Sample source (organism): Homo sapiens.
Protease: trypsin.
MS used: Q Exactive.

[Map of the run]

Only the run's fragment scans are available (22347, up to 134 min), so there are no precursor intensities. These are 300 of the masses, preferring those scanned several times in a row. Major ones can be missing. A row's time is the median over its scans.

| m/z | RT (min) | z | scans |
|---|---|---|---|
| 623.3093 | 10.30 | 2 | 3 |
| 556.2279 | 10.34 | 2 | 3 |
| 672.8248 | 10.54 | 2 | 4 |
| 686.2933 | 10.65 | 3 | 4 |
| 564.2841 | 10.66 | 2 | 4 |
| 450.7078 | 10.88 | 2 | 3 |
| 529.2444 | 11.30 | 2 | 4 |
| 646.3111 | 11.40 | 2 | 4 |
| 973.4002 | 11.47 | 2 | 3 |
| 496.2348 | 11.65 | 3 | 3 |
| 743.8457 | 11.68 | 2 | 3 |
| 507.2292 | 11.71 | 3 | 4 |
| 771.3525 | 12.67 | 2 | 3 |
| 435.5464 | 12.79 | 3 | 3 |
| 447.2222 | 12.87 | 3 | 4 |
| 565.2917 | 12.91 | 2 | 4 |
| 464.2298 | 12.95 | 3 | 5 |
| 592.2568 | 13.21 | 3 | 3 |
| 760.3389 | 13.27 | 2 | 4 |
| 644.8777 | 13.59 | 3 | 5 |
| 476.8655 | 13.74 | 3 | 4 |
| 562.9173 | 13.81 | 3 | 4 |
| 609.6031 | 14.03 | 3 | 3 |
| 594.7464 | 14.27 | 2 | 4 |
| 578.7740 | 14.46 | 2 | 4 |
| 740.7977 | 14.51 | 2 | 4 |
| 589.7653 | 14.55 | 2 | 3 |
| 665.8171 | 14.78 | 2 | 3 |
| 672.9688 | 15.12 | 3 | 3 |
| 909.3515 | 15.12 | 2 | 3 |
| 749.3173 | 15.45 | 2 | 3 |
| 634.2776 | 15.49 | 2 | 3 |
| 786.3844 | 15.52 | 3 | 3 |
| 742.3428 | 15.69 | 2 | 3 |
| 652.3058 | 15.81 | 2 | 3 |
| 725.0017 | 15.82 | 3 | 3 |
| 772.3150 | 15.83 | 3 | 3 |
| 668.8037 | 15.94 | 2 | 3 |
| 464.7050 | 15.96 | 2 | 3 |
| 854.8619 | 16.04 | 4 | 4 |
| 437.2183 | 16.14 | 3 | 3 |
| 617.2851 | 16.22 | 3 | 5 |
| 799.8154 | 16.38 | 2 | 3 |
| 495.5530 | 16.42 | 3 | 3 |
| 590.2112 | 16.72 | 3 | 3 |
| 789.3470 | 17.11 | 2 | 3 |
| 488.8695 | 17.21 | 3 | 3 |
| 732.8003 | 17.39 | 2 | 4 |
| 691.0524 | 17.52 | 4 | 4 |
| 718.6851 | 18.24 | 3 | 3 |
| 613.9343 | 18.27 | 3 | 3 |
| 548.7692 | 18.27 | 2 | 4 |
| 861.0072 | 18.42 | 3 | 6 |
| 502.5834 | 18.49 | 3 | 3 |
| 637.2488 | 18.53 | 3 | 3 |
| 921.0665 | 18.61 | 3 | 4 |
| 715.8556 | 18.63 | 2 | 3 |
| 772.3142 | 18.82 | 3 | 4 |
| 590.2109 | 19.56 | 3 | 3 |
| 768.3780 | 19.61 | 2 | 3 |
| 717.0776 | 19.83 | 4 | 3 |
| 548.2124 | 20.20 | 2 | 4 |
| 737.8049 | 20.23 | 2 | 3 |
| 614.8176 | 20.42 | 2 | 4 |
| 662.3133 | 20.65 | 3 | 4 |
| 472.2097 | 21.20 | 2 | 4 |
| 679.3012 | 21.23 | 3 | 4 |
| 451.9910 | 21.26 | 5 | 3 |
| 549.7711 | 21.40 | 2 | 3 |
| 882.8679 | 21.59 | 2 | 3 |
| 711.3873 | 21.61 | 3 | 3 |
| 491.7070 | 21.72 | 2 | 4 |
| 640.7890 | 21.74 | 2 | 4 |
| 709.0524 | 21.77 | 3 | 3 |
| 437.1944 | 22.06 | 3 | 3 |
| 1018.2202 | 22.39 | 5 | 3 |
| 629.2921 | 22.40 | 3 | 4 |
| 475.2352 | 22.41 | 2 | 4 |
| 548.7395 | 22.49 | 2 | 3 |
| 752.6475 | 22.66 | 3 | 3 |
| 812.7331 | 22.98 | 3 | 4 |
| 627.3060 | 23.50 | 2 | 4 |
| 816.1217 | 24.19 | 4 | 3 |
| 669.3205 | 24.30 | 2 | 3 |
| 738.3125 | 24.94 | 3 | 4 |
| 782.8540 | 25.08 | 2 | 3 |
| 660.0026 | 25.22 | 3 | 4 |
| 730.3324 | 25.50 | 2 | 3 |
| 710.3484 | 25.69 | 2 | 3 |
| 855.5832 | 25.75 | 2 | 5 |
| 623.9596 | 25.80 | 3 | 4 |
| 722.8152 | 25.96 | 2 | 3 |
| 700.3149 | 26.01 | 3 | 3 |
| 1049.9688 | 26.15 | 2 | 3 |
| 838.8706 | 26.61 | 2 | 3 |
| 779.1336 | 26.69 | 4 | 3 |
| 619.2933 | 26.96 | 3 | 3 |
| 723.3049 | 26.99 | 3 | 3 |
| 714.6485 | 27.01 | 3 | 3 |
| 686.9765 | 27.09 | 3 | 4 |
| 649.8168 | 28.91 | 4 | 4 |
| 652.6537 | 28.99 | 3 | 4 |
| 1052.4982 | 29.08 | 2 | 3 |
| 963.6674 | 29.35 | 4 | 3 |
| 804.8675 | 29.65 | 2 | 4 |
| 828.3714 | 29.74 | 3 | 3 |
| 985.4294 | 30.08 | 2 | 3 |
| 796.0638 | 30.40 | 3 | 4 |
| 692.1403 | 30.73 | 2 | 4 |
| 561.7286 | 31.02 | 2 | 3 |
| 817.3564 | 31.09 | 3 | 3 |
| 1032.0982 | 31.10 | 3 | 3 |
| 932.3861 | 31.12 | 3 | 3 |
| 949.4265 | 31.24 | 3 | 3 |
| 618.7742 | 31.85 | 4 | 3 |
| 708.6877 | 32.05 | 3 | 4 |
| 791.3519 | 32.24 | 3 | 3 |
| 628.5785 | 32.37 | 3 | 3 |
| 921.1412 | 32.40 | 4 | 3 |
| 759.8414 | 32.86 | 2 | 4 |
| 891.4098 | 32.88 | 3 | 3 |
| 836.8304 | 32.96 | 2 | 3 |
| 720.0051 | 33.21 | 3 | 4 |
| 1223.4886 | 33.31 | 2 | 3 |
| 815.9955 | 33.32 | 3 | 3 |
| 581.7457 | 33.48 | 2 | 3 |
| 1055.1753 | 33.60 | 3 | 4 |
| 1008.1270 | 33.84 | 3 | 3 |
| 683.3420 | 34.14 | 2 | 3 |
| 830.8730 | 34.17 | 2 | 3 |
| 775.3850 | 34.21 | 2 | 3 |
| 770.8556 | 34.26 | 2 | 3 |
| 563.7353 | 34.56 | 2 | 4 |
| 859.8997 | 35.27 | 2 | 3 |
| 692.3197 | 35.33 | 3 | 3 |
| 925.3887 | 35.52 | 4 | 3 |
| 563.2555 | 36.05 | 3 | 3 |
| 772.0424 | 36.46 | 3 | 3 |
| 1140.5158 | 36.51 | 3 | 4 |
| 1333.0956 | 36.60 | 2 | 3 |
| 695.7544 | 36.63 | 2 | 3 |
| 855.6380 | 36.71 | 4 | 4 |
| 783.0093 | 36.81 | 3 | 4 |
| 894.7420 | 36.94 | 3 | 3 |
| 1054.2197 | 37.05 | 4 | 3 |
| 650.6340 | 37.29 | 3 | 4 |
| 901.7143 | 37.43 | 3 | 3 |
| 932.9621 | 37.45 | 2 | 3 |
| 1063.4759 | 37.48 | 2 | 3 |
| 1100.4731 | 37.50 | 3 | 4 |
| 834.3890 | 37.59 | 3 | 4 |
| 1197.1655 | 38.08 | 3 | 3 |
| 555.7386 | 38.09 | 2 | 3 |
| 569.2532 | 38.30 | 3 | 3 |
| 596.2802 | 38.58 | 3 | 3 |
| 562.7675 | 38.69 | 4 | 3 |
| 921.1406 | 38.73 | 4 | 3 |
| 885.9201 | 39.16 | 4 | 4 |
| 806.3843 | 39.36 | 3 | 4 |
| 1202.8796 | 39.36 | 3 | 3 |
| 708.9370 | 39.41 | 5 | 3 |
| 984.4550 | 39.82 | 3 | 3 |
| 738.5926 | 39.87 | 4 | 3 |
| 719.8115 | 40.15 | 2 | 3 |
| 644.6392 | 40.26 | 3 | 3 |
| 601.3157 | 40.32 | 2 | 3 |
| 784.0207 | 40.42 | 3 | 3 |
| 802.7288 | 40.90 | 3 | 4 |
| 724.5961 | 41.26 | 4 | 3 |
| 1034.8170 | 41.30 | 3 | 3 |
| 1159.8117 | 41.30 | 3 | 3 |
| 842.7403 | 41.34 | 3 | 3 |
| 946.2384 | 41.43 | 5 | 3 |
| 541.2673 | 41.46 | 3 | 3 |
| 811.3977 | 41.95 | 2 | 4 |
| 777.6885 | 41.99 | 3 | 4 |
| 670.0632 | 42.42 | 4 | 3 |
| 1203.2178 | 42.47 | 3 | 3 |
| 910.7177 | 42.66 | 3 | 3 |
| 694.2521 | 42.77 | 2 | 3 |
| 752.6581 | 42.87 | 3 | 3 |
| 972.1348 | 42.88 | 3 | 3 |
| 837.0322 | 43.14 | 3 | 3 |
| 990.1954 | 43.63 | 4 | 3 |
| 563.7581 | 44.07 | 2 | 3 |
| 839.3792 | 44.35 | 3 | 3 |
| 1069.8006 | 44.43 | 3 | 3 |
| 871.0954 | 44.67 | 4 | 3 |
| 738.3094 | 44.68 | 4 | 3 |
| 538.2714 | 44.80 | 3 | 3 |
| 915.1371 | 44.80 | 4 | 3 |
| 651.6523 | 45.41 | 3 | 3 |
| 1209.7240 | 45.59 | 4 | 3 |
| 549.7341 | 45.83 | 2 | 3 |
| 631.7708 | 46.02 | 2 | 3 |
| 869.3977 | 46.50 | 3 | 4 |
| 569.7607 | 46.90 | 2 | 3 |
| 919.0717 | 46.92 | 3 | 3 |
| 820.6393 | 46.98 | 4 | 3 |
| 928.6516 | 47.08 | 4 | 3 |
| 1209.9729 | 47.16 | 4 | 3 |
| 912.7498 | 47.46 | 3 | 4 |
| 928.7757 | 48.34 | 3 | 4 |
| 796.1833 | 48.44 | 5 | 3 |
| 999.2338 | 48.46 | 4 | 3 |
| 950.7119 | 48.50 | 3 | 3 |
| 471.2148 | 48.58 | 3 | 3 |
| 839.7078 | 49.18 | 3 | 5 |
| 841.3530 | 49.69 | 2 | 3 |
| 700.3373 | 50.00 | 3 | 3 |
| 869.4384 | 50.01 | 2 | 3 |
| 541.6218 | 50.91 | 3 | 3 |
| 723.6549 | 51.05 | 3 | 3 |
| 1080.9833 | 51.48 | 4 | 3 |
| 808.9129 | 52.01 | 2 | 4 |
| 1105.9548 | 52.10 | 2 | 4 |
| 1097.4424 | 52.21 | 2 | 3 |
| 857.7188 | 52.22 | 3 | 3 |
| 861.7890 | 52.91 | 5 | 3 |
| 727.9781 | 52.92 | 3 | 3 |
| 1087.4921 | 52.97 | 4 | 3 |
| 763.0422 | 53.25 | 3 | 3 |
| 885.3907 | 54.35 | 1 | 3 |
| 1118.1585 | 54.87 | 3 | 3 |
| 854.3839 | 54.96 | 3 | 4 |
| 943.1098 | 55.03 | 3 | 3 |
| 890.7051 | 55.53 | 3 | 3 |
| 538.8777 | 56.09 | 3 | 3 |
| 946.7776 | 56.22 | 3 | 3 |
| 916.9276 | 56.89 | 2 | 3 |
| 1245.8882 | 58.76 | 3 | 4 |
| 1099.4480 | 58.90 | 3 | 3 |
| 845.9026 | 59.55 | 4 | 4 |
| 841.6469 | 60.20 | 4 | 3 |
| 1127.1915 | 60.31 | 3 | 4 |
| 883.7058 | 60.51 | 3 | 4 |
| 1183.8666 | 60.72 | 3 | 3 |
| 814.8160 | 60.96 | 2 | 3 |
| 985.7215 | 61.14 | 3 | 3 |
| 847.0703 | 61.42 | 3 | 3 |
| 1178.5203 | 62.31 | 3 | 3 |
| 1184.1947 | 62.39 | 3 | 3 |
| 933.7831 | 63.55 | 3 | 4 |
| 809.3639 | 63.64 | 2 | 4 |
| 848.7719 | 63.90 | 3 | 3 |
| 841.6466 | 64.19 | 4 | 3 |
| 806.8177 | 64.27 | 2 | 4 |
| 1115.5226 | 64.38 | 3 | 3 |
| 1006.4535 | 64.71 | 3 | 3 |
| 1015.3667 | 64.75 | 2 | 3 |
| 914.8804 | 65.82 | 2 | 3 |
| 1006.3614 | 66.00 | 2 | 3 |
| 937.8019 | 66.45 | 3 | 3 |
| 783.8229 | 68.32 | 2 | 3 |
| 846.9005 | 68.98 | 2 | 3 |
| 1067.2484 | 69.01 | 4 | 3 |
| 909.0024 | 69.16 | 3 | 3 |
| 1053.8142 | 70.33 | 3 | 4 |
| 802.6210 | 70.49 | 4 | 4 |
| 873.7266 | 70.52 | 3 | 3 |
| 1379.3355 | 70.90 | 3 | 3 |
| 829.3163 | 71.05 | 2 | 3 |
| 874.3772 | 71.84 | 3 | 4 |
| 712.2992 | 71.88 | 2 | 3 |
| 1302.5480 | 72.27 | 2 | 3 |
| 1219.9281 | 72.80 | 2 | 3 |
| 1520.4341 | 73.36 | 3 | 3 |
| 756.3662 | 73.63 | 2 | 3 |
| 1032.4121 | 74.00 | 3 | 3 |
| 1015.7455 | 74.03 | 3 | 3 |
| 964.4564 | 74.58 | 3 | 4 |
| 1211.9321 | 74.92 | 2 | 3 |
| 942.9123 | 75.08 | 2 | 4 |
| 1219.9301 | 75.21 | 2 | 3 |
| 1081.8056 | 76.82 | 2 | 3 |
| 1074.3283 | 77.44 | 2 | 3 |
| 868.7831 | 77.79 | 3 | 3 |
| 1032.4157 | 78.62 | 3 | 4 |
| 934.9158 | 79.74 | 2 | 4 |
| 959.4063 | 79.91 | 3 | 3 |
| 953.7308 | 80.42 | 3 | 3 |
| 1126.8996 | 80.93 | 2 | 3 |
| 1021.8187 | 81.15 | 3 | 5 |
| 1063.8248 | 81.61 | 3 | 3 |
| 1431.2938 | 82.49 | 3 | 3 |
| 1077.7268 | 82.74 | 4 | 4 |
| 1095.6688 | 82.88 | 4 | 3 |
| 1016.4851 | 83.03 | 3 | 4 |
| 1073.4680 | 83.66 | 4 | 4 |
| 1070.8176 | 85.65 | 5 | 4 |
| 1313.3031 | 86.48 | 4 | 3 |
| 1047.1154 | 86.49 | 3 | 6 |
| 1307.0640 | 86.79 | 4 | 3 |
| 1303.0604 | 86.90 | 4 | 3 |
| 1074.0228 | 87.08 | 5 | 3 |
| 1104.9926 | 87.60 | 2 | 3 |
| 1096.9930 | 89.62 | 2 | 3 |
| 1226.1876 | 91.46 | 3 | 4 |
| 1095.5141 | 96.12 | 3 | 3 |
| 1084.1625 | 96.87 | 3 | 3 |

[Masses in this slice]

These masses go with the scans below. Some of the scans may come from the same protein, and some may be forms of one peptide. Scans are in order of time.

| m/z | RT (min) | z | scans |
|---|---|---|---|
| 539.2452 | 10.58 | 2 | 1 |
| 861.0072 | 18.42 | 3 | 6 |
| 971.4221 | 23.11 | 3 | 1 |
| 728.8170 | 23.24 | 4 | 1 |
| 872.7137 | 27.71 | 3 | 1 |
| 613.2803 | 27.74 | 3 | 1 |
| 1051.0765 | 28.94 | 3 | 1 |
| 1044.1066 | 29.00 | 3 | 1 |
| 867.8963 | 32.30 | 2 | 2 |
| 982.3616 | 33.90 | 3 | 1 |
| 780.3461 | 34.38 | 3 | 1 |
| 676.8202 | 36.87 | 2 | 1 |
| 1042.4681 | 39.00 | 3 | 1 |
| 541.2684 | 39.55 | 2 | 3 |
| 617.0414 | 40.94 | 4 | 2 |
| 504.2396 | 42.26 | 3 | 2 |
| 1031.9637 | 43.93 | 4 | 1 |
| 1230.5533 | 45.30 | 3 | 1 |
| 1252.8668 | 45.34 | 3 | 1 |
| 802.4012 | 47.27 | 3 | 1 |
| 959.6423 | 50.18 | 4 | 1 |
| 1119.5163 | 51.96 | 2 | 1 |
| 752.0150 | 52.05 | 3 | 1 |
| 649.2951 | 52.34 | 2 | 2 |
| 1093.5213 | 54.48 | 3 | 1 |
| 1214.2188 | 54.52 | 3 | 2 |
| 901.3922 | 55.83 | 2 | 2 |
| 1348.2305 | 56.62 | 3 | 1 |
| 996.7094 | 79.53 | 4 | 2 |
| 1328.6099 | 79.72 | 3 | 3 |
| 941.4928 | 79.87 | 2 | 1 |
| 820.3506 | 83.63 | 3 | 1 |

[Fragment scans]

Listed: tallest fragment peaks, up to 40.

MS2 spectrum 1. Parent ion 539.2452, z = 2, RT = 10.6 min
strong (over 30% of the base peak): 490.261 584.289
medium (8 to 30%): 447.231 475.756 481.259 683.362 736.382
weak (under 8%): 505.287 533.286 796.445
Likeliest peptide: S[Phospho]GGLVHSGGAR
Est. probability: 90%
Source protein: PML-RARA-regulated adapter molecule 1 (PRAM1, Q96QH2)
Fragment matches: 447.231: y5, 490.261: prec-H3PO4²⁺, 533.286: b6-H3PO4, 584.289: y6, 683.362: y7, 796.445: y8

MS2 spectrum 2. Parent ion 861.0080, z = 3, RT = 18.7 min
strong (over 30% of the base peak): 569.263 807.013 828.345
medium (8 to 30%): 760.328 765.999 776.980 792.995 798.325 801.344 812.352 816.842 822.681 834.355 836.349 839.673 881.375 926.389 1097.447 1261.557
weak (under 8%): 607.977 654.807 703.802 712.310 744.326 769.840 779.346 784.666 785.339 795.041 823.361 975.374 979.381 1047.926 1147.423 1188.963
Likeliest peptide: MGPSGGEGM[Oxidation]EPERRDS[Phospho]QDGSSYR
Est. probability: 65%
Lower-ranked matches: M[Oxidation]GPSGGEGMEPERRDS[Phospho]QDGSSYR (confidence 25%)
Too few site-determining ions to place the modification firmly.
Source protein: LIM and SH3 domain protein 1 (LASP1, Q14847)
Fragment matches under the best match: 569.263: y5, 654.807: y11-H3PO4²⁺, 703.802: y11²⁺, 744.326: b14²⁺, 798.325: y21³⁺, 812.352: y7, 816.842: y13²⁺, 828.345: prec-H3PO4³⁺, 836.349: b16-H3PO4²⁺, 881.375: y14²⁺, 1047.926: y17²⁺

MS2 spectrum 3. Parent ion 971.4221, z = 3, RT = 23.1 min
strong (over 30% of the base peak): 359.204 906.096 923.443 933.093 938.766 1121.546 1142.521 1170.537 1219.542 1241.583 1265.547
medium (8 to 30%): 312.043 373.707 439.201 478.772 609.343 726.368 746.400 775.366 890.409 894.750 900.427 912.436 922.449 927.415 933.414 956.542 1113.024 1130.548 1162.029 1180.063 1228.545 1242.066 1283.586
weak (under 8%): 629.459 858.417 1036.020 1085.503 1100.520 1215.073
Likeliest peptide: SGSGSVGNGSSRYS[Phospho]PSQNS[Phospho]PIHHIPSR
Est. probability: 25%
Lower-ranked matches: SGSGSVGNGSSRYS[Phospho]PS[Phospho]QNSPIHHIPSR (confidence 5%); SGSGSVGNGS[Phospho]SRYSPSQNS[Phospho]PIHHIPSR (confidence 5%); SGSGSVGNGSS[Phospho]RYSPSQNS[Phospho]PIHHIPSR (confidence 5%)
Too few site-determining ions to place the modification firmly.
Source protein: Bcl-2-associated transcription factor 1 (BCLAF1, Q9NYF8), if the peptide is right
Fragment matches under the best match: 359.204: y3, 373.707: y6²⁺, 478.772: y8²⁺, 609.343: y5, 726.368: y13-H3PO4²⁺, 746.400: y6, 775.366: y13²⁺, 938.766: prec-H3PO4³⁺, 956.542: y8, 1170.537: y21-H3PO4²⁺, 1219.542: y21²⁺, 1228.545: b24-H3PO4²⁺, 1265.547: b14-H3PO4

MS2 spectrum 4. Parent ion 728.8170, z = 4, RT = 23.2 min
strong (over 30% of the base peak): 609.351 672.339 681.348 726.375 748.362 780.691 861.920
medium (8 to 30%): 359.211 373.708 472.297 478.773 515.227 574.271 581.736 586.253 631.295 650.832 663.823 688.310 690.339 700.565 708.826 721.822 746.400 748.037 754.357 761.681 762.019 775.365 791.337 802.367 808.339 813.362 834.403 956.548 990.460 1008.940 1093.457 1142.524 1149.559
Likeliest peptide: SGSGSVGNGSSRYS[Phospho]PSQNS[Phospho]PIHHIPSR
Est. probability: 20%
Lower-ranked matches: SGSGS[Phospho]VGNGSSRYSPSQNS[Phospho]PIHHIPSR (confidence 5%); S[Phospho]GSGSVGNGSSRYSPSQNS[Phospho]PIHHIPSR (confidence 5%); SGS[Phospho]GSVGNGSSRYSPSQNS[Phospho]PIHHIPSR (confidence 5%)
Too few site-determining ions to place the modification firmly.
Source protein: Bcl-2-associated transcription factor 1 (BCLAF1, Q9NYF8), if the peptide is right
Fragment matches under the best match: 359.211: y3, 373.708: y6²⁺, 472.297: y4, 478.773: y8²⁺, 609.351: y5, 726.375: y13-H3PO4²⁺, 746.400: y6, 775.365: y13²⁺, 813.362: y21³⁺, 956.548: y8

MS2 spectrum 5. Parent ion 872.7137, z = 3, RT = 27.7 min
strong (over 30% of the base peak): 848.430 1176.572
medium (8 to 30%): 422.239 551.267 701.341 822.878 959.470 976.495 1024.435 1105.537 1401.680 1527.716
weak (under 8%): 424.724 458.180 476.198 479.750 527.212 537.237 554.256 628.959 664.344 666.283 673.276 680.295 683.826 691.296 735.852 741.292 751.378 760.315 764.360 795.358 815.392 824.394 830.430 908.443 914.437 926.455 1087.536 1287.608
Likeliest peptide: DTSATSQSVNGS[Phospho]PQAEQPSLESTSK
Est. probability: 98%
Source protein: Zinc finger C3HC-type protein 1 (ZC3HC1, Q86WB0)
Fragment matches: 424.724: y8²⁺, 458.180: b5-H2O, 476.198: b5, 479.750: y9-H2O²⁺, 551.267: y5, 554.256: internal PQAEQ, 664.344: y6, 673.276: b7-H2O, 691.296: b7, 701.341: y13²⁺, 735.852: y14-H3PO4²⁺, 751.378: y7, 760.315: b8-H2O, 764.360: y15-H3PO4²⁺, 830.430: y8-H2O, 848.430: y8, 914.437: y18-H3PO4²⁺, 959.470: y9-NH3, 976.495: y9, 1087.536: y10-H2O, 1105.537: y10, 1176.572: y11, 1287.608: y12-NH3, 1401.680: y13, 1527.716: y15-H3PO4

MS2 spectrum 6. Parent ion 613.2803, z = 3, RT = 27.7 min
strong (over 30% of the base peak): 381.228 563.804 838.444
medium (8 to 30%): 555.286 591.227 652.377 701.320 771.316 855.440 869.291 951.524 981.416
Likeliest peptide: TRS[Phospho]PS[Phospho]PTLGESLAPHK
Est. probability: 70%
Lower-ranked matches: T[Phospho]RSPS[Phospho]PTLGESLAPHK (confidence 10%); T[Phospho]RS[Phospho]PSPTLGESLAPHK (confidence 5%)
Too few site-determining ions to place the modification firmly.
Source protein: Pleckstrin homology-like domain family B member 1 (PHLDB1, Q86UU1)
Fragment matches under the best match: 381.228: y3, 591.227: b5-H3PO4, 652.377: y6, 838.444: y8, 869.291: b7-H2O, 951.524: y9

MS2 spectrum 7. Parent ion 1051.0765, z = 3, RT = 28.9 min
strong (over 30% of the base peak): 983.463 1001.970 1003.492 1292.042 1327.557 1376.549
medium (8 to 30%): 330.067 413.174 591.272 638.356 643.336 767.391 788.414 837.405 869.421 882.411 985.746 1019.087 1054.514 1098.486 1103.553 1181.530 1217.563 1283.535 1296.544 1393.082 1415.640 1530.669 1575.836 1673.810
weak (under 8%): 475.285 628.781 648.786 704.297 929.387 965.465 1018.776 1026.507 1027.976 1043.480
Likeliest peptide: GLMAGGRPEGQYS[Phospho]EDEDT[Phospho]DTDEYKEAK
Est. probability: 95%
Source protein: Chaperone Ric-8A (RIC8A, Q9NPQ8)
Fragment matches: 475.285: y4, 591.272: y10-H3PO4²⁺, 638.356: y5, 643.336: b7, 648.786: y11-H3PO4²⁺, 767.391: y6, 869.421: b9, 882.411: y7, 965.465: y8-H2O, 983.463: y8, 1026.507: a11, 1054.514: b11, 1098.486: y9, 1181.530: y10-H3PO4, 1217.563: b12, 1296.544: y11-H3PO4, 1376.549: y11-H2O, 1415.640: b14-H3PO4, 1530.669: b15-H3PO4

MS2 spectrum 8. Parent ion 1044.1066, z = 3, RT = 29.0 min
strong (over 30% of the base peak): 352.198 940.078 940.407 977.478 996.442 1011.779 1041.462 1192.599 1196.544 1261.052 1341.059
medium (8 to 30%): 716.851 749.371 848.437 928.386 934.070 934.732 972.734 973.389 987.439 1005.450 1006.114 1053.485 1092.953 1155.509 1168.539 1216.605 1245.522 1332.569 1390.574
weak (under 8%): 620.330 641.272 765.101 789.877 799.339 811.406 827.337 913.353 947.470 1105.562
Likeliest peptide: TLHC[Carbamidomethyl]EGTEINS[Phospho]DDEQESKEVEETATAK
Est. probability: 98%
Source protein: Condensin complex subunit 3 (NCAPG, Q9BPX3)
Fragment matches: 352.198: b3, 620.330: y6, 641.272: b5, 716.851: y13-NH3²⁺, 749.371: y7, 789.877: y14²⁺, 799.339: b7, 848.437: y8, 928.386: b8, 972.734: y25³⁺, 977.478: y9, 996.442: y18-H3PO4²⁺, 1041.462: b9, 1092.953: b19-H3PO4²⁺, 1105.562: y10, 1155.509: b10, 1192.599: y11, 1196.544: y22-H3PO4²⁺, 1245.522: y22²⁺, 1261.052: y23-H3PO4²⁺, 1341.059: y24-H3PO4²⁺

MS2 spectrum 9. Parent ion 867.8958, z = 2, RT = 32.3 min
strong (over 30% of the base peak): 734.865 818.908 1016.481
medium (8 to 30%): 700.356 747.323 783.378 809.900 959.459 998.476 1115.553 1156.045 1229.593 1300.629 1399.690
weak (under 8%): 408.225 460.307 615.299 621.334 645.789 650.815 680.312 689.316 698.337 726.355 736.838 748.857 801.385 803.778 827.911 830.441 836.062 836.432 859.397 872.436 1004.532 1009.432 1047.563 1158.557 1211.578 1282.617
Likeliest peptide: APS[Phospho]VANVGSHC[Carbamidomethyl]DLSLK
Est. probability: 99%
Source protein: Filamin-A (FLNA, P21333)
Fragment matches: 408.225: b5-H3PO4, 460.307: y4, 615.299: y11²⁺, 621.334: b7-H3PO4, 645.789: b13-H3PO4²⁺, 650.815: y12²⁺, 689.316: b14-H3PO4²⁺, 700.356: y13²⁺, 734.865: y14-H3PO4²⁺, 783.378: y15-H3PO4²⁺, 818.908: prec-H3PO4²⁺, 859.397: prec-NH3²⁺, 872.436: y7, 959.459: y8, 998.476: y9-H2O, 1016.481: y9, 1115.553: y10, 1211.578: y11-H2O, 1229.593: y11, 1282.617: y12-H2O, 1300.629: y12, 1399.690: y13

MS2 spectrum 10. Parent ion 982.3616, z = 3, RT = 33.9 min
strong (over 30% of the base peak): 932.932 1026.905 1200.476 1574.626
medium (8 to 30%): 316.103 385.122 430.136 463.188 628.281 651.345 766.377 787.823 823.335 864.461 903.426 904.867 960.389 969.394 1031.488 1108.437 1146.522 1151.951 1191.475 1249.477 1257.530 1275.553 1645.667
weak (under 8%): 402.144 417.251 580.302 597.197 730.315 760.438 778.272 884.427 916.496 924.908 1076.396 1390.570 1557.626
Likeliest peptide: EGM[Oxidation]NPSYDEYADS[Phospho]DEDQHDAYLER
Est. probability: 99%
Source protein: FACT complex subunit SSRP1 (SSRP1, Q08945)
Fragment matches: 417.251: y3, 430.136: b4-H2O, 580.302: y4, 651.345: y5, 730.315: y12-H3PO4²⁺, 766.377: y6, 778.272: b7-NH3, 787.823: y13-H3PO4²⁺, 823.335: y14-H3PO4²⁺, 903.426: y7, 904.867: y15-H3PO4²⁺, 969.394: y16-H3PO4²⁺, 1026.905: y17-H3PO4²⁺, 1031.488: y8, 1108.437: y18-H3PO4²⁺, 1146.522: y9, 1151.951: y19-H3PO4²⁺, 1200.476: y20-H3PO4²⁺, 1249.477: y20²⁺, 1257.530: y10-H2O, 1275.553: y10, 1390.570: y11, 1574.626: y13-H3PO4, 1645.667: y14-H3PO4

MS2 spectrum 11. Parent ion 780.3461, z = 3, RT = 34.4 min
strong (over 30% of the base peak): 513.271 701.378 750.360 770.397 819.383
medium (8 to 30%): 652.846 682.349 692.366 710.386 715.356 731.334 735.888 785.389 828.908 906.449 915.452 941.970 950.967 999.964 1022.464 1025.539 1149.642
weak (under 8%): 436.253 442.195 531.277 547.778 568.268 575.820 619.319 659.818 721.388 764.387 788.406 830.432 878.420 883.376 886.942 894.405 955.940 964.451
Likeliest peptide: ELAGNT[Phospho]SSPPLS[Phospho]PGRPSPMQR
Est. probability: 45%
Lower-ranked matches: ELAGNTSS[Phospho]PPLS[Phospho]PGRPSPMQR (confidence 35%); ELAGNTS[Phospho]SPPLS[Phospho]PGRPSPMQR (confidence 10%)
Too few site-determining ions to place the modification firmly.
Source protein: BCL11 transcription factor A (BCL11A, Q9H165)
Fragment matches under the best match: 513.271: y9²⁺, 531.277: y4, 547.778: y10-H3PO4²⁺, 568.268: b6-H3PO4, 652.846: y12-H3PO4²⁺, 701.378: y13-H3PO4²⁺, 715.356: y6, 750.360: y13²⁺, 788.406: y15-H3PO4²⁺, 964.451: y18-H3PO4²⁺, 999.964: y19-H3PO4²⁺, 1025.539: y9

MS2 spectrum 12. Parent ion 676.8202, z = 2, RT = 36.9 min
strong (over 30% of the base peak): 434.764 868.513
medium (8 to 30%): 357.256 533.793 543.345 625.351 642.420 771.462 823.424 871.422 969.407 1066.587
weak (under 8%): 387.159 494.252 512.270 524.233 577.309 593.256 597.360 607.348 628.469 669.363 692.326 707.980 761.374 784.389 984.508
Likeliest peptide: TSS[Phospho]EPEVSVLPK
Est. probability: 95%
Source protein: PML-RARA-regulated adapter molecule 1 (PRAM1, Q96QH2)
Fragment matches: 357.256: y3, 387.159: b4-H3PO4, 434.764: y8²⁺, 512.270: internal PEVSV, 533.793: y10-H3PO4²⁺, 543.345: y5, 577.309: y11-H3PO4²⁺, 642.420: y6, 771.462: y7, 868.513: y8, 1066.587: y10-H3PO4

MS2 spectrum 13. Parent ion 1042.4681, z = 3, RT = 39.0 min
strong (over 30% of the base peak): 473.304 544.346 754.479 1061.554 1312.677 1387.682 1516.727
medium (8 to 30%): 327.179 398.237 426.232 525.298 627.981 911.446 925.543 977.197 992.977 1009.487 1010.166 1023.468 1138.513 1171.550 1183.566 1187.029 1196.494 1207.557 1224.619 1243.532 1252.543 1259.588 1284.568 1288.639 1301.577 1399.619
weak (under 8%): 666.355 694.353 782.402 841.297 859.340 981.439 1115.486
Likeliest peptide: PTAGVVQEEEEDNLEYDS[Phospho]DGNPIAPTKK
Est. probability: 90%
Source protein: ATP-dependent RNA helicase DDX42 (DDX42, Q86XP3)
Fragment matches: 398.237: a5, 426.232: b5, 473.304: y4, 525.298: b6, 544.346: y5, 694.353: y13-H3PO4²⁺, 754.479: y7, 782.402: b8, 911.446: b9, 925.543: y9, 1023.468: b10-NH3, 1207.557: y11, 1224.619: y12-H3PO4, 1284.568: b12, 1301.577: y23-H3PO4²⁺, 1387.682: y13-H3PO4, 1516.727: y14-H3PO4

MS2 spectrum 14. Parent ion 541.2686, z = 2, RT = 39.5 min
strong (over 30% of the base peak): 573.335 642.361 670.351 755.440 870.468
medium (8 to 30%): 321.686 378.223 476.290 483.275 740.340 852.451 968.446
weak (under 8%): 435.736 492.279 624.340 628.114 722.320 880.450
Likeliest peptide: IDIS[Phospho]PSTLR
Est. probability: 98%
Source protein: Bcl-2-associated transcription factor 1 (BCLAF1, Q9NYF8)
Fragment matches: 321.686: y6-H3PO4²⁺, 378.223: y7-H3PO4²⁺, 435.736: y8-H3PO4²⁺, 476.290: y4, 492.279: prec-H3PO4²⁺, 573.335: y5, 642.361: y6-H3PO4, 722.320: y6-H2O, 740.340: y6, 755.440: y7-H3PO4, 870.468: y8-H3PO4, 968.446: y8

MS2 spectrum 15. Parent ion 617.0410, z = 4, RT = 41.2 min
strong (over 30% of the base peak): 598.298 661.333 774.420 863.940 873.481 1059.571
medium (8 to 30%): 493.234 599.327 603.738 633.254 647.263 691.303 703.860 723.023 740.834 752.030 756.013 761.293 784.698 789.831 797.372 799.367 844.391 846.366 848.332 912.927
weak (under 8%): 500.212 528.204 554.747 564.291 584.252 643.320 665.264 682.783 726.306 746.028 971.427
Likeliest peptide: LSSESHHGGS[Phospho]PIHWVLPAGMSAK
Est. probability: 80%
Source protein: YTH domain-containing protein 1 (YTHDC1, Q96MU7), if the peptide is right
Fragment matches: 564.291: y6, 643.320: y7-H2O, 661.333: y7, 774.420: y8, 784.698: y22³⁺, 797.372: b15-H3PO4²⁺, 844.391: y16²⁺, 846.366: b15²⁺, 863.940: y17-H3PO4²⁺, 873.481: y9, 912.927: y17²⁺, 1059.571: y10

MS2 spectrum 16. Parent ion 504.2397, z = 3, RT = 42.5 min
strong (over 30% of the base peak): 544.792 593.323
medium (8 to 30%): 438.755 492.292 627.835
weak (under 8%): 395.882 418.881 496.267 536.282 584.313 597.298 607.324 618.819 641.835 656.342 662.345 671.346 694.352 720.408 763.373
Likeliest peptide: ASS[Phospho]PPDRIDIFGR
Est. probability: 98%
Source protein: Arginine and glutamate-rich protein 1 (ARGLU1, Q9NWB6)
Fragment matches: 395.882: y10³⁺, 438.755: y7²⁺, 492.292: y4, 496.267: y8²⁺, 536.282: y9-NH3²⁺, 544.792: y9²⁺, 584.313: y10-H2O²⁺, 593.323: y10²⁺, 597.298: internal PDRID, 607.324: y5, 627.835: y11-H3PO4²⁺, 671.346: y12-H3PO4²⁺, 694.352: internal PPDRID, 720.408: y6

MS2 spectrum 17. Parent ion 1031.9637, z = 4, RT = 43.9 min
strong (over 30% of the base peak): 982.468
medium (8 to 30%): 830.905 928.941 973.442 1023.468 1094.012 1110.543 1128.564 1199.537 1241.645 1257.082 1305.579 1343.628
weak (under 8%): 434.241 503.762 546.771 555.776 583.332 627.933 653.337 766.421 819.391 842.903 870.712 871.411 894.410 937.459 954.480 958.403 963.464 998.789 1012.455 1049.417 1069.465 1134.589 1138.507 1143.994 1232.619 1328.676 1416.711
Likeliest peptide: RPPSQSLTSSSLSSPDIFDS[Phospho]PS[Phospho]PEEDKEEHISLAHR picked at isotope +2
Est. probability: 65%
Lower-ranked matches: RPPSQSLTSSSLSS[Phospho]PDIFDS[Phospho]PSPEEDKEEHISLAHR picked at isotope +2 (confidence 15%)
Too few site-determining ions to place the modification firmly.
Source protein: SH3 domain-containing kinase-binding protein 1 (SH3KBP1, Q96B97), if the peptide is right
Fragment matches under the best match: 434.241: b8²⁺, 555.776: b11-H2O²⁺, 583.332: y5, 653.337: b6, 766.421: b7, 1069.465: y18-H3PO4²⁺, 1110.543: b11-H2O, 1128.564: b11, 1199.537: y20-H3PO4²⁺, 1241.645: b12, 1305.579: y22-H3PO4²⁺, 1328.676: b13

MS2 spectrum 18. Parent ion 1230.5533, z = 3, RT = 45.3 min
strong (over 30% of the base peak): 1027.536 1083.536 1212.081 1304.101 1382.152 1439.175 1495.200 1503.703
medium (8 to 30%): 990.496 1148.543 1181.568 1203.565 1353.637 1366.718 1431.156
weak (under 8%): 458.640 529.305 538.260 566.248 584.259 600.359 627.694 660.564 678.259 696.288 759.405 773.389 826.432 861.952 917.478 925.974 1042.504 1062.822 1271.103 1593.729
Likeliest peptide: unassigned

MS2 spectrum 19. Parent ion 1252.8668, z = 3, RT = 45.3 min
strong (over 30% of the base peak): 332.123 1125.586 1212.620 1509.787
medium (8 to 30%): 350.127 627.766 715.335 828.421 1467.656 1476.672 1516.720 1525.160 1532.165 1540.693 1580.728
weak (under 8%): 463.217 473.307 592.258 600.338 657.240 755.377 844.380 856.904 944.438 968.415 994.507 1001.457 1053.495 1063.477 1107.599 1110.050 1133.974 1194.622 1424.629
Likeliest peptide: DSFIENS[Phospho]SSNC[Carbamidomethyl]TSGSSKPNS[Phospho]PSISPSILSNTEHK picked at isotope +1
Est. probability: 15%
Lower-ranked matches: DSFIENSS[Phospho]SNC[Carbamidomethyl]TSGSSKPNS[Phospho]PSISPSILSNTEHK picked at isotope +1 (confidence 15%); DSFIENSSSNC[Carbamidomethyl]TSGSS[Phospho]KPNS[Phospho]PSISPSILSNTEHK picked at isotope +1 (confidence 10%); DSFIENSSS[Phospho]NC[Carbamidomethyl]TSGSSKPNS[Phospho]PSISPSILSNTEHK picked at isotope +1 (confidence 10%)
Too few site-determining ions to place the modification firmly.
Source protein: Ataxin-2 (ATXN2, Q99700), if the peptide is right
Fragment matches under the best match: 332.123: b3-H2O, 463.217: b4, 592.258: b5, 715.335: y6, 828.421: y7, 944.438: y17²⁺, 1125.586: y10, 1212.620: y11, 1509.787: y14

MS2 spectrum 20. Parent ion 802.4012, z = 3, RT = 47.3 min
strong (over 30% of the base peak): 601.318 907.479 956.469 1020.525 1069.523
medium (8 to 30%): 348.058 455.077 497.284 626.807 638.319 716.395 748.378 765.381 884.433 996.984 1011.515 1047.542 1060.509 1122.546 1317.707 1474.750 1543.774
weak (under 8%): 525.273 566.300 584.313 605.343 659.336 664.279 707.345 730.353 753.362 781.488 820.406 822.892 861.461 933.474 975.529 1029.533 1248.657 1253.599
Likeliest peptide: APVPEPGLDLSLS[Phospho]PRPDSPQPR
Est. probability: 45%
Lower-ranked matches: APVPEPGLDLSLSPRPDS[Phospho]PQPR (confidence 30%); APVPEPGLDLS[Phospho]LSPRPDSPQPR (confidence 10%)
Too few site-determining ions to place the modification firmly.
Source protein: Protein phosphatase 1 regulatory subunit 35 (PPP1R35, Q8TAP8)
Fragment matches under the best match: 497.284: y4, 525.273: y9²⁺, 566.300: y5-H2O, 584.313: y5, 716.395: y13-H3PO4²⁺, 765.381: y13²⁺, 822.892: y14²⁺, 907.479: y17-H3PO4²⁺, 956.469: y17²⁺, 1020.525: y19-H3PO4²⁺, 1060.509: y19-H2O²⁺, 1069.523: y19²⁺

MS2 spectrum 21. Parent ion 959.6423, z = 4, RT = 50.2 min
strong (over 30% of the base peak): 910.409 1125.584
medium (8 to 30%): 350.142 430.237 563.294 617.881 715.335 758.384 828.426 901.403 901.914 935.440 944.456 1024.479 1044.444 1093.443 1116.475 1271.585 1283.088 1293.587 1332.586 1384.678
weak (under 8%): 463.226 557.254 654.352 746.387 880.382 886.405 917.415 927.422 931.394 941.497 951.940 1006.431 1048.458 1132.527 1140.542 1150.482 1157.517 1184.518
Likeliest peptide: DSFIENSSS[Phospho]NC[Carbamidomethyl]TSGSSKPNS[Phospho]PSIS[Phospho]PSILSNTEHK
Est. probability: 60%
Source protein: Ataxin-2 (ATXN2, Q99700), if the peptide is right
Fragment matches: 350.142: b3, 463.226: b4, 563.294: y10²⁺, 654.352: y12-H3PO4²⁺, 715.335: y6, 746.387: y14-H3PO4²⁺, 828.426: y7, 880.382: b8, 935.440: y17-H3PO4²⁺, 941.497: y8, 1048.458: y18²⁺, 1125.584: y10

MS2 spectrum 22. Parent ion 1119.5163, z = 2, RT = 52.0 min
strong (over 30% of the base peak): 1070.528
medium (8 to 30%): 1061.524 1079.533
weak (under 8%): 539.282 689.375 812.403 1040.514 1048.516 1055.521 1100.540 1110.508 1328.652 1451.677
Likeliest peptide: [Gln->pyro-Glu]-QRPVPQPS[Phospho]SASLDEYTLMR
Est. probability: 25%
Lower-ranked matches: [Gln->pyro-Glu]-QRPVPQPSS[Phospho]ASLDEYTLMR (confidence 20%); [Gln->pyro-Glu]-QRPVPQPSSAS[Phospho]LDEYTLMR (confidence 15%)
Too few site-determining ions to place the modification firmly.
Source protein: Insulin receptor substrate 2 (IRS2, Q9Y4H2), if the peptide is right
Fragment matches under the best match: 689.375: b6, 812.403: y6, 1040.514: y8, 1070.528: prec-H3PO4²⁺, 1100.540: b11-H3PO4, 1110.508: prec-H2O²⁺, 1328.652: b13-H3PO4, 1451.677: y13-H3PO4

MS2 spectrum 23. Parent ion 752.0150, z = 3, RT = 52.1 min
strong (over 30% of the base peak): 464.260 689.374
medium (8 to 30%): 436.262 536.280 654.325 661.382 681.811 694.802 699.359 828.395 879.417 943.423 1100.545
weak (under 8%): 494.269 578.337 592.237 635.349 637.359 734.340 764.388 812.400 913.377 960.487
Likeliest peptide: [Gln->pyro-Glu]-QRPVPQPSSAS[Phospho]LDEYTLM[Oxidation]R
Est. probability: 50%
Lower-ranked matches: [Gln->pyro-Glu]-QRPVPQPSS[Phospho]ASLDEYTLM[Oxidation]R (confidence 20%); [Gln->pyro-Glu]-QRPVPQPS[Phospho]SASLDEYTLM[Oxidation]R (confidence 20%)
Too few site-determining ions to place the modification firmly.
Source protein: Insulin receptor substrate 2 (IRS2, Q9Y4H2)
Fragment matches under the best match: 464.260: b4, 536.280: y4, 635.349: y5-CH4SO, 661.382: a6, 689.374: b6, 699.359: y5, 734.340: y13-H3PO4²⁺, 828.395: y6, 879.417: y7-CH4SO, 943.423: y7, 960.487: b9, 1100.545: b11-H3PO4

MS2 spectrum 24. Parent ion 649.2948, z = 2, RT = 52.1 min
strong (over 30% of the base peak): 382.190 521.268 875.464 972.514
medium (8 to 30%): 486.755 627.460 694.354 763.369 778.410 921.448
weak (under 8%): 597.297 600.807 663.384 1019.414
Likeliest peptide: ASS[Phospho]PPDRIDIF
Est. probability: 95%
Source protein: Arginine and glutamate-rich protein 1 (ARGLU1, Q9NWB6)
Fragment matches: 486.755: y8²⁺, 521.268: y9-H3PO4²⁺, 597.297: internal PDRID, 663.384: y5, 694.354: internal PPDRID, 778.410: y6, 875.464: y7, 921.448: b9-H3PO4, 972.514: y8, 1019.414: b9

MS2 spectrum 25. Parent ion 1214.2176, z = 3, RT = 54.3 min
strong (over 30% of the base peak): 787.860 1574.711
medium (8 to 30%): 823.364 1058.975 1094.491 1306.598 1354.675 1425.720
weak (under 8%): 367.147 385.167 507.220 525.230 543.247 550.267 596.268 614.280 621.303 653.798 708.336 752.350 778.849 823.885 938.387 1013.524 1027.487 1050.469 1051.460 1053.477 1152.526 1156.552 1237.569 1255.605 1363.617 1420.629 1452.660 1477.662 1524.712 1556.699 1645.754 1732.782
Likeliest peptide: unidentified

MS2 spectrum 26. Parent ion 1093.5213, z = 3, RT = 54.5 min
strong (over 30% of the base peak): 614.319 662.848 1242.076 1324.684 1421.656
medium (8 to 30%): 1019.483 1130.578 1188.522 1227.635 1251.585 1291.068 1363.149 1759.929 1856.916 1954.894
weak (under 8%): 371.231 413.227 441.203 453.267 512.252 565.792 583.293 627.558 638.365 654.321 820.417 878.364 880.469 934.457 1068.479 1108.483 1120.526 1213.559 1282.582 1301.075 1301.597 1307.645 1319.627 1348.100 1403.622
Likeliest peptide: S[Phospho]LTEISTDFDRSSPPLQPPPVNSLTTENR
Est. probability: 30%
Lower-ranked matches: SLTEISTDFDRSS[Phospho]PPLQPPPVNSLTTENR (confidence 15%); SLTEIS[Phospho]TDFDRSSPPLQPPPVNSLTTENR (confidence 5%); SLT[Phospho]EISTDFDRSSPPLQPPPVNSLTTENR (confidence 5%)
Too few site-determining ions to place the modification firmly.
Source protein: Ubiquitin carboxyl-terminal hydrolase CYLD (CYLD, Q9NQC7), if the peptide is right
Fragment matches under the best match: 565.792: y10²⁺, 614.319: y11²⁺, 662.848: y12²⁺, 820.417: y7, 880.469: y16²⁺, 934.457: y8, 1130.578: y10, 1227.635: y11, 1307.645: y12-NH3, 1319.627: y24-NH3²⁺, 1324.684: y12, 1421.656: b13-H3PO4, 1759.929: y16, 1856.916: b17-H3PO4

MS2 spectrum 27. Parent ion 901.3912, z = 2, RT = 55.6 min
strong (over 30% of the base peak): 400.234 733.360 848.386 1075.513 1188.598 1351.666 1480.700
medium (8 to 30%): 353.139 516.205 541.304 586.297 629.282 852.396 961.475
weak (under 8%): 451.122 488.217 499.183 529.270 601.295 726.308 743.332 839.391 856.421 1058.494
Likeliest peptide: S[Phospho]PGEYINIDFGEPGAR
Est. probability: 99%
Source protein: Insulin receptor substrate 2 (IRS2, Q9Y4H2)
Fragment matches: 400.234: y4, 451.122: b4, 516.205: b5-H3PO4, 529.270: y5, 586.297: y6, 733.360: y7, 743.332: b7-H3PO4, 848.386: y8, 852.396: prec-H3PO4²⁺, 856.421: b8-H3PO4, 961.475: y9, 1058.494: y10-NH3, 1075.513: y10, 1188.598: y11, 1351.666: y12, 1480.700: y13

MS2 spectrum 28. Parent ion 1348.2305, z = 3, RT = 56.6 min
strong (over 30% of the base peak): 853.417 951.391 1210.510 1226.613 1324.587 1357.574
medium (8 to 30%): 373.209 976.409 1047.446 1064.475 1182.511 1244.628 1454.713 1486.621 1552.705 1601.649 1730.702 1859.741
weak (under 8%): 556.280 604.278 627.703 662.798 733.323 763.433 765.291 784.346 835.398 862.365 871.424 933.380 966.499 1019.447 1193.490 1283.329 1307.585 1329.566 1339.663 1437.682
Likeliest peptide: RANFDEENAYFEDEEEDSSNVDLPYIPAENS[Phospho]PTR
Est. probability: 85%
Lower-ranked matches: RANFDEENAYFEDEEEDSSNVDLPYIPAENSPT[Phospho]R (confidence 10%)
Too few site-determining ions to place the modification firmly.
Source protein: ATP-dependent RNA helicase DDX42 (DDX42, Q86XP3)
Fragment matches under the best match: 556.280: y5-H3PO4, 604.278: b5, 662.798: y11²⁺, 733.323: b6, 765.291: y6-H2O, 853.417: y8-H3PO4, 862.365: b7, 933.380: y8-H2O, 951.391: y8, 966.499: y9-H3PO4, 976.409: b8, 1019.447: y18-NH3²⁺, 1047.446: b9, 1064.475: y9, 1182.511: a10, 1193.490: b10-NH3, 1210.510: b10, 1226.613: y11-H3PO4, 1324.587: y11, 1357.574: b11, 1437.682: y12, 1454.713: y13-H3PO4, 1486.621: b12, 1552.705: y13, 1601.649: b13, 1730.702: b14, 1859.741: b15

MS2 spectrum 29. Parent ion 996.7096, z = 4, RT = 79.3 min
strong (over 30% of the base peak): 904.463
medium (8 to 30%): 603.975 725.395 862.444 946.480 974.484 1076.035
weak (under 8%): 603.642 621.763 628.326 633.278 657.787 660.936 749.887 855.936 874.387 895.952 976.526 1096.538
Likeliest peptide: LLPNGDYLNVS[Phospho]PSDAVTTGT[Phospho]PPDFFSAALHPGGEPLR picked at isotope +1
Est. probability: 15%
Lower-ranked matches: LLPN[Deamidated]GDY[Phospho]LNVS[Phospho]PSDAVTTGTPPDFFSAALHPGGEPLR (confidence 10%); LLPNGDYLNVS[Phospho]PS[Phospho]DAVTTGTPPDFFSAALHPGGEPLR picked at isotope +1 (confidence 5%)
Source protein: Insulin receptor substrate 2 (IRS2, Q9Y4H2), if the peptide is right
Fragment matches under the best match: 725.395: y7, 749.887: y14²⁺, 855.936: y16²⁺, 862.444: y8, 895.952: y17-NH3²⁺, 904.463: y17²⁺, 974.484: y19-H3PO4²⁺

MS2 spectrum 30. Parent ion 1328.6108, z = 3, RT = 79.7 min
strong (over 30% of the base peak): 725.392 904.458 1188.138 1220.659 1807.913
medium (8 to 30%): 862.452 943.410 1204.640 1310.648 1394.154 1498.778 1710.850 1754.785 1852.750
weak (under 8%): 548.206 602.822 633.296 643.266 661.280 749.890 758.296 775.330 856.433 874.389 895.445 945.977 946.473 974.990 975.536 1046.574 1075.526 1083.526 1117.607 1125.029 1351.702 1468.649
Likeliest peptide: LLPNGDYLNVS[Phospho]PSDAVTTGT[Phospho]PPDFFSAALHPGGEPLR picked at isotope +1
Est. probability: 45%
Lower-ranked matches: LLPNGDYLNVSPS[Phospho]DAVTTGT[Phospho]PPDFFSAALHPGGEPLR picked at isotope +1 (confidence 10%); LLPNGDYLNVS[Phospho]PSDAVT[Phospho]TGTPPDFFSAALHPGGEPLR picked at isotope +1 (confidence 5%); LLPNGDYLNVS[Phospho]PSDAVTT[Phospho]GTPPDFFSAALHPGGEPLR picked at isotope +1 (confidence 5%)
Too few site-determining ions to place the modification firmly.
Source protein: Insulin receptor substrate 2 (IRS2, Q9Y4H2), if the peptide is right
Fragment matches under the best match: 602.822: y12²⁺, 725.392: y7, 749.890: y14²⁺, 862.452: y8, 895.445: y17-H2O²⁺, 904.458: y17²⁺, 945.977: y18-H3PO4²⁺, 946.473: y18-H3PO4²⁺+i, 975.536: y9, 1046.574: y10, 1075.526: y21-H3PO4²⁺, 1117.607: y11, 1204.640: y12, 1351.702: y13, 1498.778: y14, 1710.850: y16, 1807.913: y17

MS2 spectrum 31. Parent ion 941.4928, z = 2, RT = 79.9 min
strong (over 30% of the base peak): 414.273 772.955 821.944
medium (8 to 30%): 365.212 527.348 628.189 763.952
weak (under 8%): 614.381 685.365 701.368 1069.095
Likeliest peptide: [Gln->pyro-Glu]-QQPPLGPSSS[Phospho]LLSLPGLK
Est. probability: 30%
Lower-ranked matches: [Gln->pyro-Glu]-QQPPLGPSS[Phospho]SLLSLPGLK (confidence 25%); [Gln->pyro-Glu]-QQPPLGPS[Phospho]SSLLSLPGLK (confidence 20%); [Gln->pyro-Glu]-QQPPLGPSSSLLS[Phospho]LPGLK (confidence 10%)
Too few site-determining ions to place the modification firmly.
Source protein: TBC1 domain family member 10B (TBC1D10B, Q4KMP7)
Fragment matches under the best match: 414.273: y4, 527.348: y5, 614.381: y6, 701.368: b7, 772.955: y16-H3PO4²⁺, 821.944: y16²⁺

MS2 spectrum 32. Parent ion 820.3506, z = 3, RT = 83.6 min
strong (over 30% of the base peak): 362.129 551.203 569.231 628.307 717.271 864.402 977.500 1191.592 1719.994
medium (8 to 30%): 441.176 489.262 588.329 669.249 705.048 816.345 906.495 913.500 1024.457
Likeliest peptide: QQDS[Phospho]QPEEVM[Oxidation]DVLEM[Oxidation]VENVK
Est. probability: 90%
Source protein: Pinin (PNN, Q9H307)
Fragment matches: 441.176: b4-H3PO4, 489.262: y4, 569.231: b5-H3PO4, 588.329: y5, 717.271: internal PEEVM[Oxidation]D, 864.402: y7, 977.500: y8, 1191.592: y10

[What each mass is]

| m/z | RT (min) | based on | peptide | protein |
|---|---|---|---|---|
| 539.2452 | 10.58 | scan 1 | S[Phospho]GGLVHSGGAR | PRAM1 |
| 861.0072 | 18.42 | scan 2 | MGPSGGEGM[Oxidation]EPERRDS[Phospho]QDGSSYR (site uncertain) | LASP1 |
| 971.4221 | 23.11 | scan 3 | SGSGSVGNGSSRYS[Phospho]PSQNS[Phospho]PIHHIPSR (only a guess) | BCLAF1, if the peptide is right |
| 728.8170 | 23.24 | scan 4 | SGSGSVGNGSSRYS[Phospho]PSQNS[Phospho]PIHHIPSR (only a guess) | BCLAF1, if the peptide is right |
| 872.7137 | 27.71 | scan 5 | DTSATSQSVNGS[Phospho]PQAEQPSLESTSK | ZC3HC1 |
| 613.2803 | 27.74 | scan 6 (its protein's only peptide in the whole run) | TRS[Phospho]PS[Phospho]PTLGESLAPHK (site uncertain) | PHLDB1 (rests on one peptide) |
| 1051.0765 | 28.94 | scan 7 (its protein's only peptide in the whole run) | GLMAGGRPEGQYS[Phospho]EDEDT[Phospho]DTDEYKEAK | RIC8A (rests on one peptide) |
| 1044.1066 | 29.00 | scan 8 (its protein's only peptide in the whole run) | TLHC[Carbamidomethyl]EGTEINS[Phospho]DDEQESKEVEETATAK | NCAPG (rests on one peptide) |
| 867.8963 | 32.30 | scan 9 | APS[Phospho]VANVGSHC[Carbamidomethyl]DLSLK | FLNA |
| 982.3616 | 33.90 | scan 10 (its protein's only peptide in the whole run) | EGM[Oxidation]NPSYDEYADS[Phospho]DEDQHDAYLER | SSRP1 (rests on one peptide) |
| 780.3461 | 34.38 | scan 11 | ELAGNT[Phospho]SSPPLS[Phospho]PGRPSPMQR (site uncertain) | BCL11A |
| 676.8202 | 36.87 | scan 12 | TSS[Phospho]EPEVSVLPK | PRAM1 |
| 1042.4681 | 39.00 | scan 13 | PTAGVVQEEEEDNLEYDS[Phospho]DGNPIAPTKK | DDX42 |
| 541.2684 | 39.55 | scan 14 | IDIS[Phospho]PSTLR | BCLAF1 |
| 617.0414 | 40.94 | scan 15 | LSSESHHGGS[Phospho]PIHWVLPAGMSAK (uncertain) | YTHDC1, if the peptide is right |
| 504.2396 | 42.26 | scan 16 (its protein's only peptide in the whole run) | ASS[Phospho]PPDRIDIFGR | ARGLU1 (rests on one peptide) |
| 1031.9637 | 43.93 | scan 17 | RPPSQSLTSSSLSSPDIFDS[Phospho]PS[Phospho]PEEDKEEHISLAHR picked at isotope +2 (uncertain) | SH3KBP1, if the peptide is right |
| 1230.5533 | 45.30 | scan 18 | unknown | - |
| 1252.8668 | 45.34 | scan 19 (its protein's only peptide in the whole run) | DSFIENS[Phospho]SSNC[Carbamidomethyl]TSGSSKPNS[Phospho]PSISPSILSNTEHK picked at isotope +1 (only a guess) | ATXN2, if the peptide is right (rests on one peptide) |
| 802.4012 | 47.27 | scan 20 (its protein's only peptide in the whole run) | APVPEPGLDLSLS[Phospho]PRPDSPQPR (site uncertain) | PPP1R35 (rests on one peptide) |
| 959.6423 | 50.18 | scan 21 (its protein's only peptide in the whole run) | DSFIENSSS[Phospho]NC[Carbamidomethyl]TSGSSKPNS[Phospho]PSIS[Phospho]PSILSNTEHK (uncertain) | ATXN2, if the peptide is right (rests on one peptide) |
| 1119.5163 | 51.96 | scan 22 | [Gln->pyro-Glu]-QRPVPQPS[Phospho]SASLDEYTLMR (only a guess) | IRS2, if the peptide is right |
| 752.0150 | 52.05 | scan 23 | [Gln->pyro-Glu]-QRPVPQPSSAS[Phospho]LDEYTLM[Oxidation]R (site uncertain) | IRS2 |
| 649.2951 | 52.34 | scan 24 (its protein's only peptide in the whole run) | ASS[Phospho]PPDRIDIF | ARGLU1 (rests on one peptide) |
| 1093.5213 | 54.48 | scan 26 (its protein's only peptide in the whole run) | S[Phospho]LTEISTDFDRSSPPLQPPPVNSLTTENR (only a guess) | CYLD, if the peptide is right (rests on one peptide) |
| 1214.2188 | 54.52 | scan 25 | unknown | - |
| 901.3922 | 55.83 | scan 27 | S[Phospho]PGEYINIDFGEPGAR | IRS2 |
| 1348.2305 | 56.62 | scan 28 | RANFDEENAYFEDEEEDSSNVDLPYIPAENS[Phospho]PTR (site uncertain) | DDX42 |
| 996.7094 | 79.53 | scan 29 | LLPNGDYLNVS[Phospho]PSDAVTTGT[Phospho]PPDFFSAALHPGGEPLR picked at isotope +1 (only a guess) | IRS2, if the peptide is right |
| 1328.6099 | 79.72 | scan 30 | LLPNGDYLNVS[Phospho]PSDAVTTGT[Phospho]PPDFFSAALHPGGEPLR picked at isotope +1 (only a guess) | IRS2, if the peptide is right |
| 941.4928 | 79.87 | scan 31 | [Gln->pyro-Glu]-QQPPLGPSSS[Phospho]LLSLPGLK (site uncertain) | TBC1D10B |
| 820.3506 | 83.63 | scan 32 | QQDS[Phospho]QPEEVM[Oxidation]DVLEM[Oxidation]VENVK | PNN |

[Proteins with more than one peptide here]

- Scans 1 and 12: 2 peptides of PML-RARA-regulated adapter molecule 1 (PRAM1, Q96QH2). These scans cover residues 296-307 and 420-430 of its 670 residues.
- Scans 13 and 28: 2 peptides of ATP-dependent RNA helicase DDX42 (DDX42, Q86XP3). These scans cover residues 66-99 and 168-195 of its 938 residues.
- Scans 16 and 24: 2 peptides of Arginine and glutamate-rich protein 1 (ARGLU1, Q9NWB6). These scans cover residues 75-87 of its 273 residues.
- Scans 23 and 27: 2 peptides of Insulin receptor substrate 2 (IRS2, Q9Y4H2). These scans cover residues 584-602 and 915-930 of its 1338 residues. Scans 22, 29 and 30 may belong here too.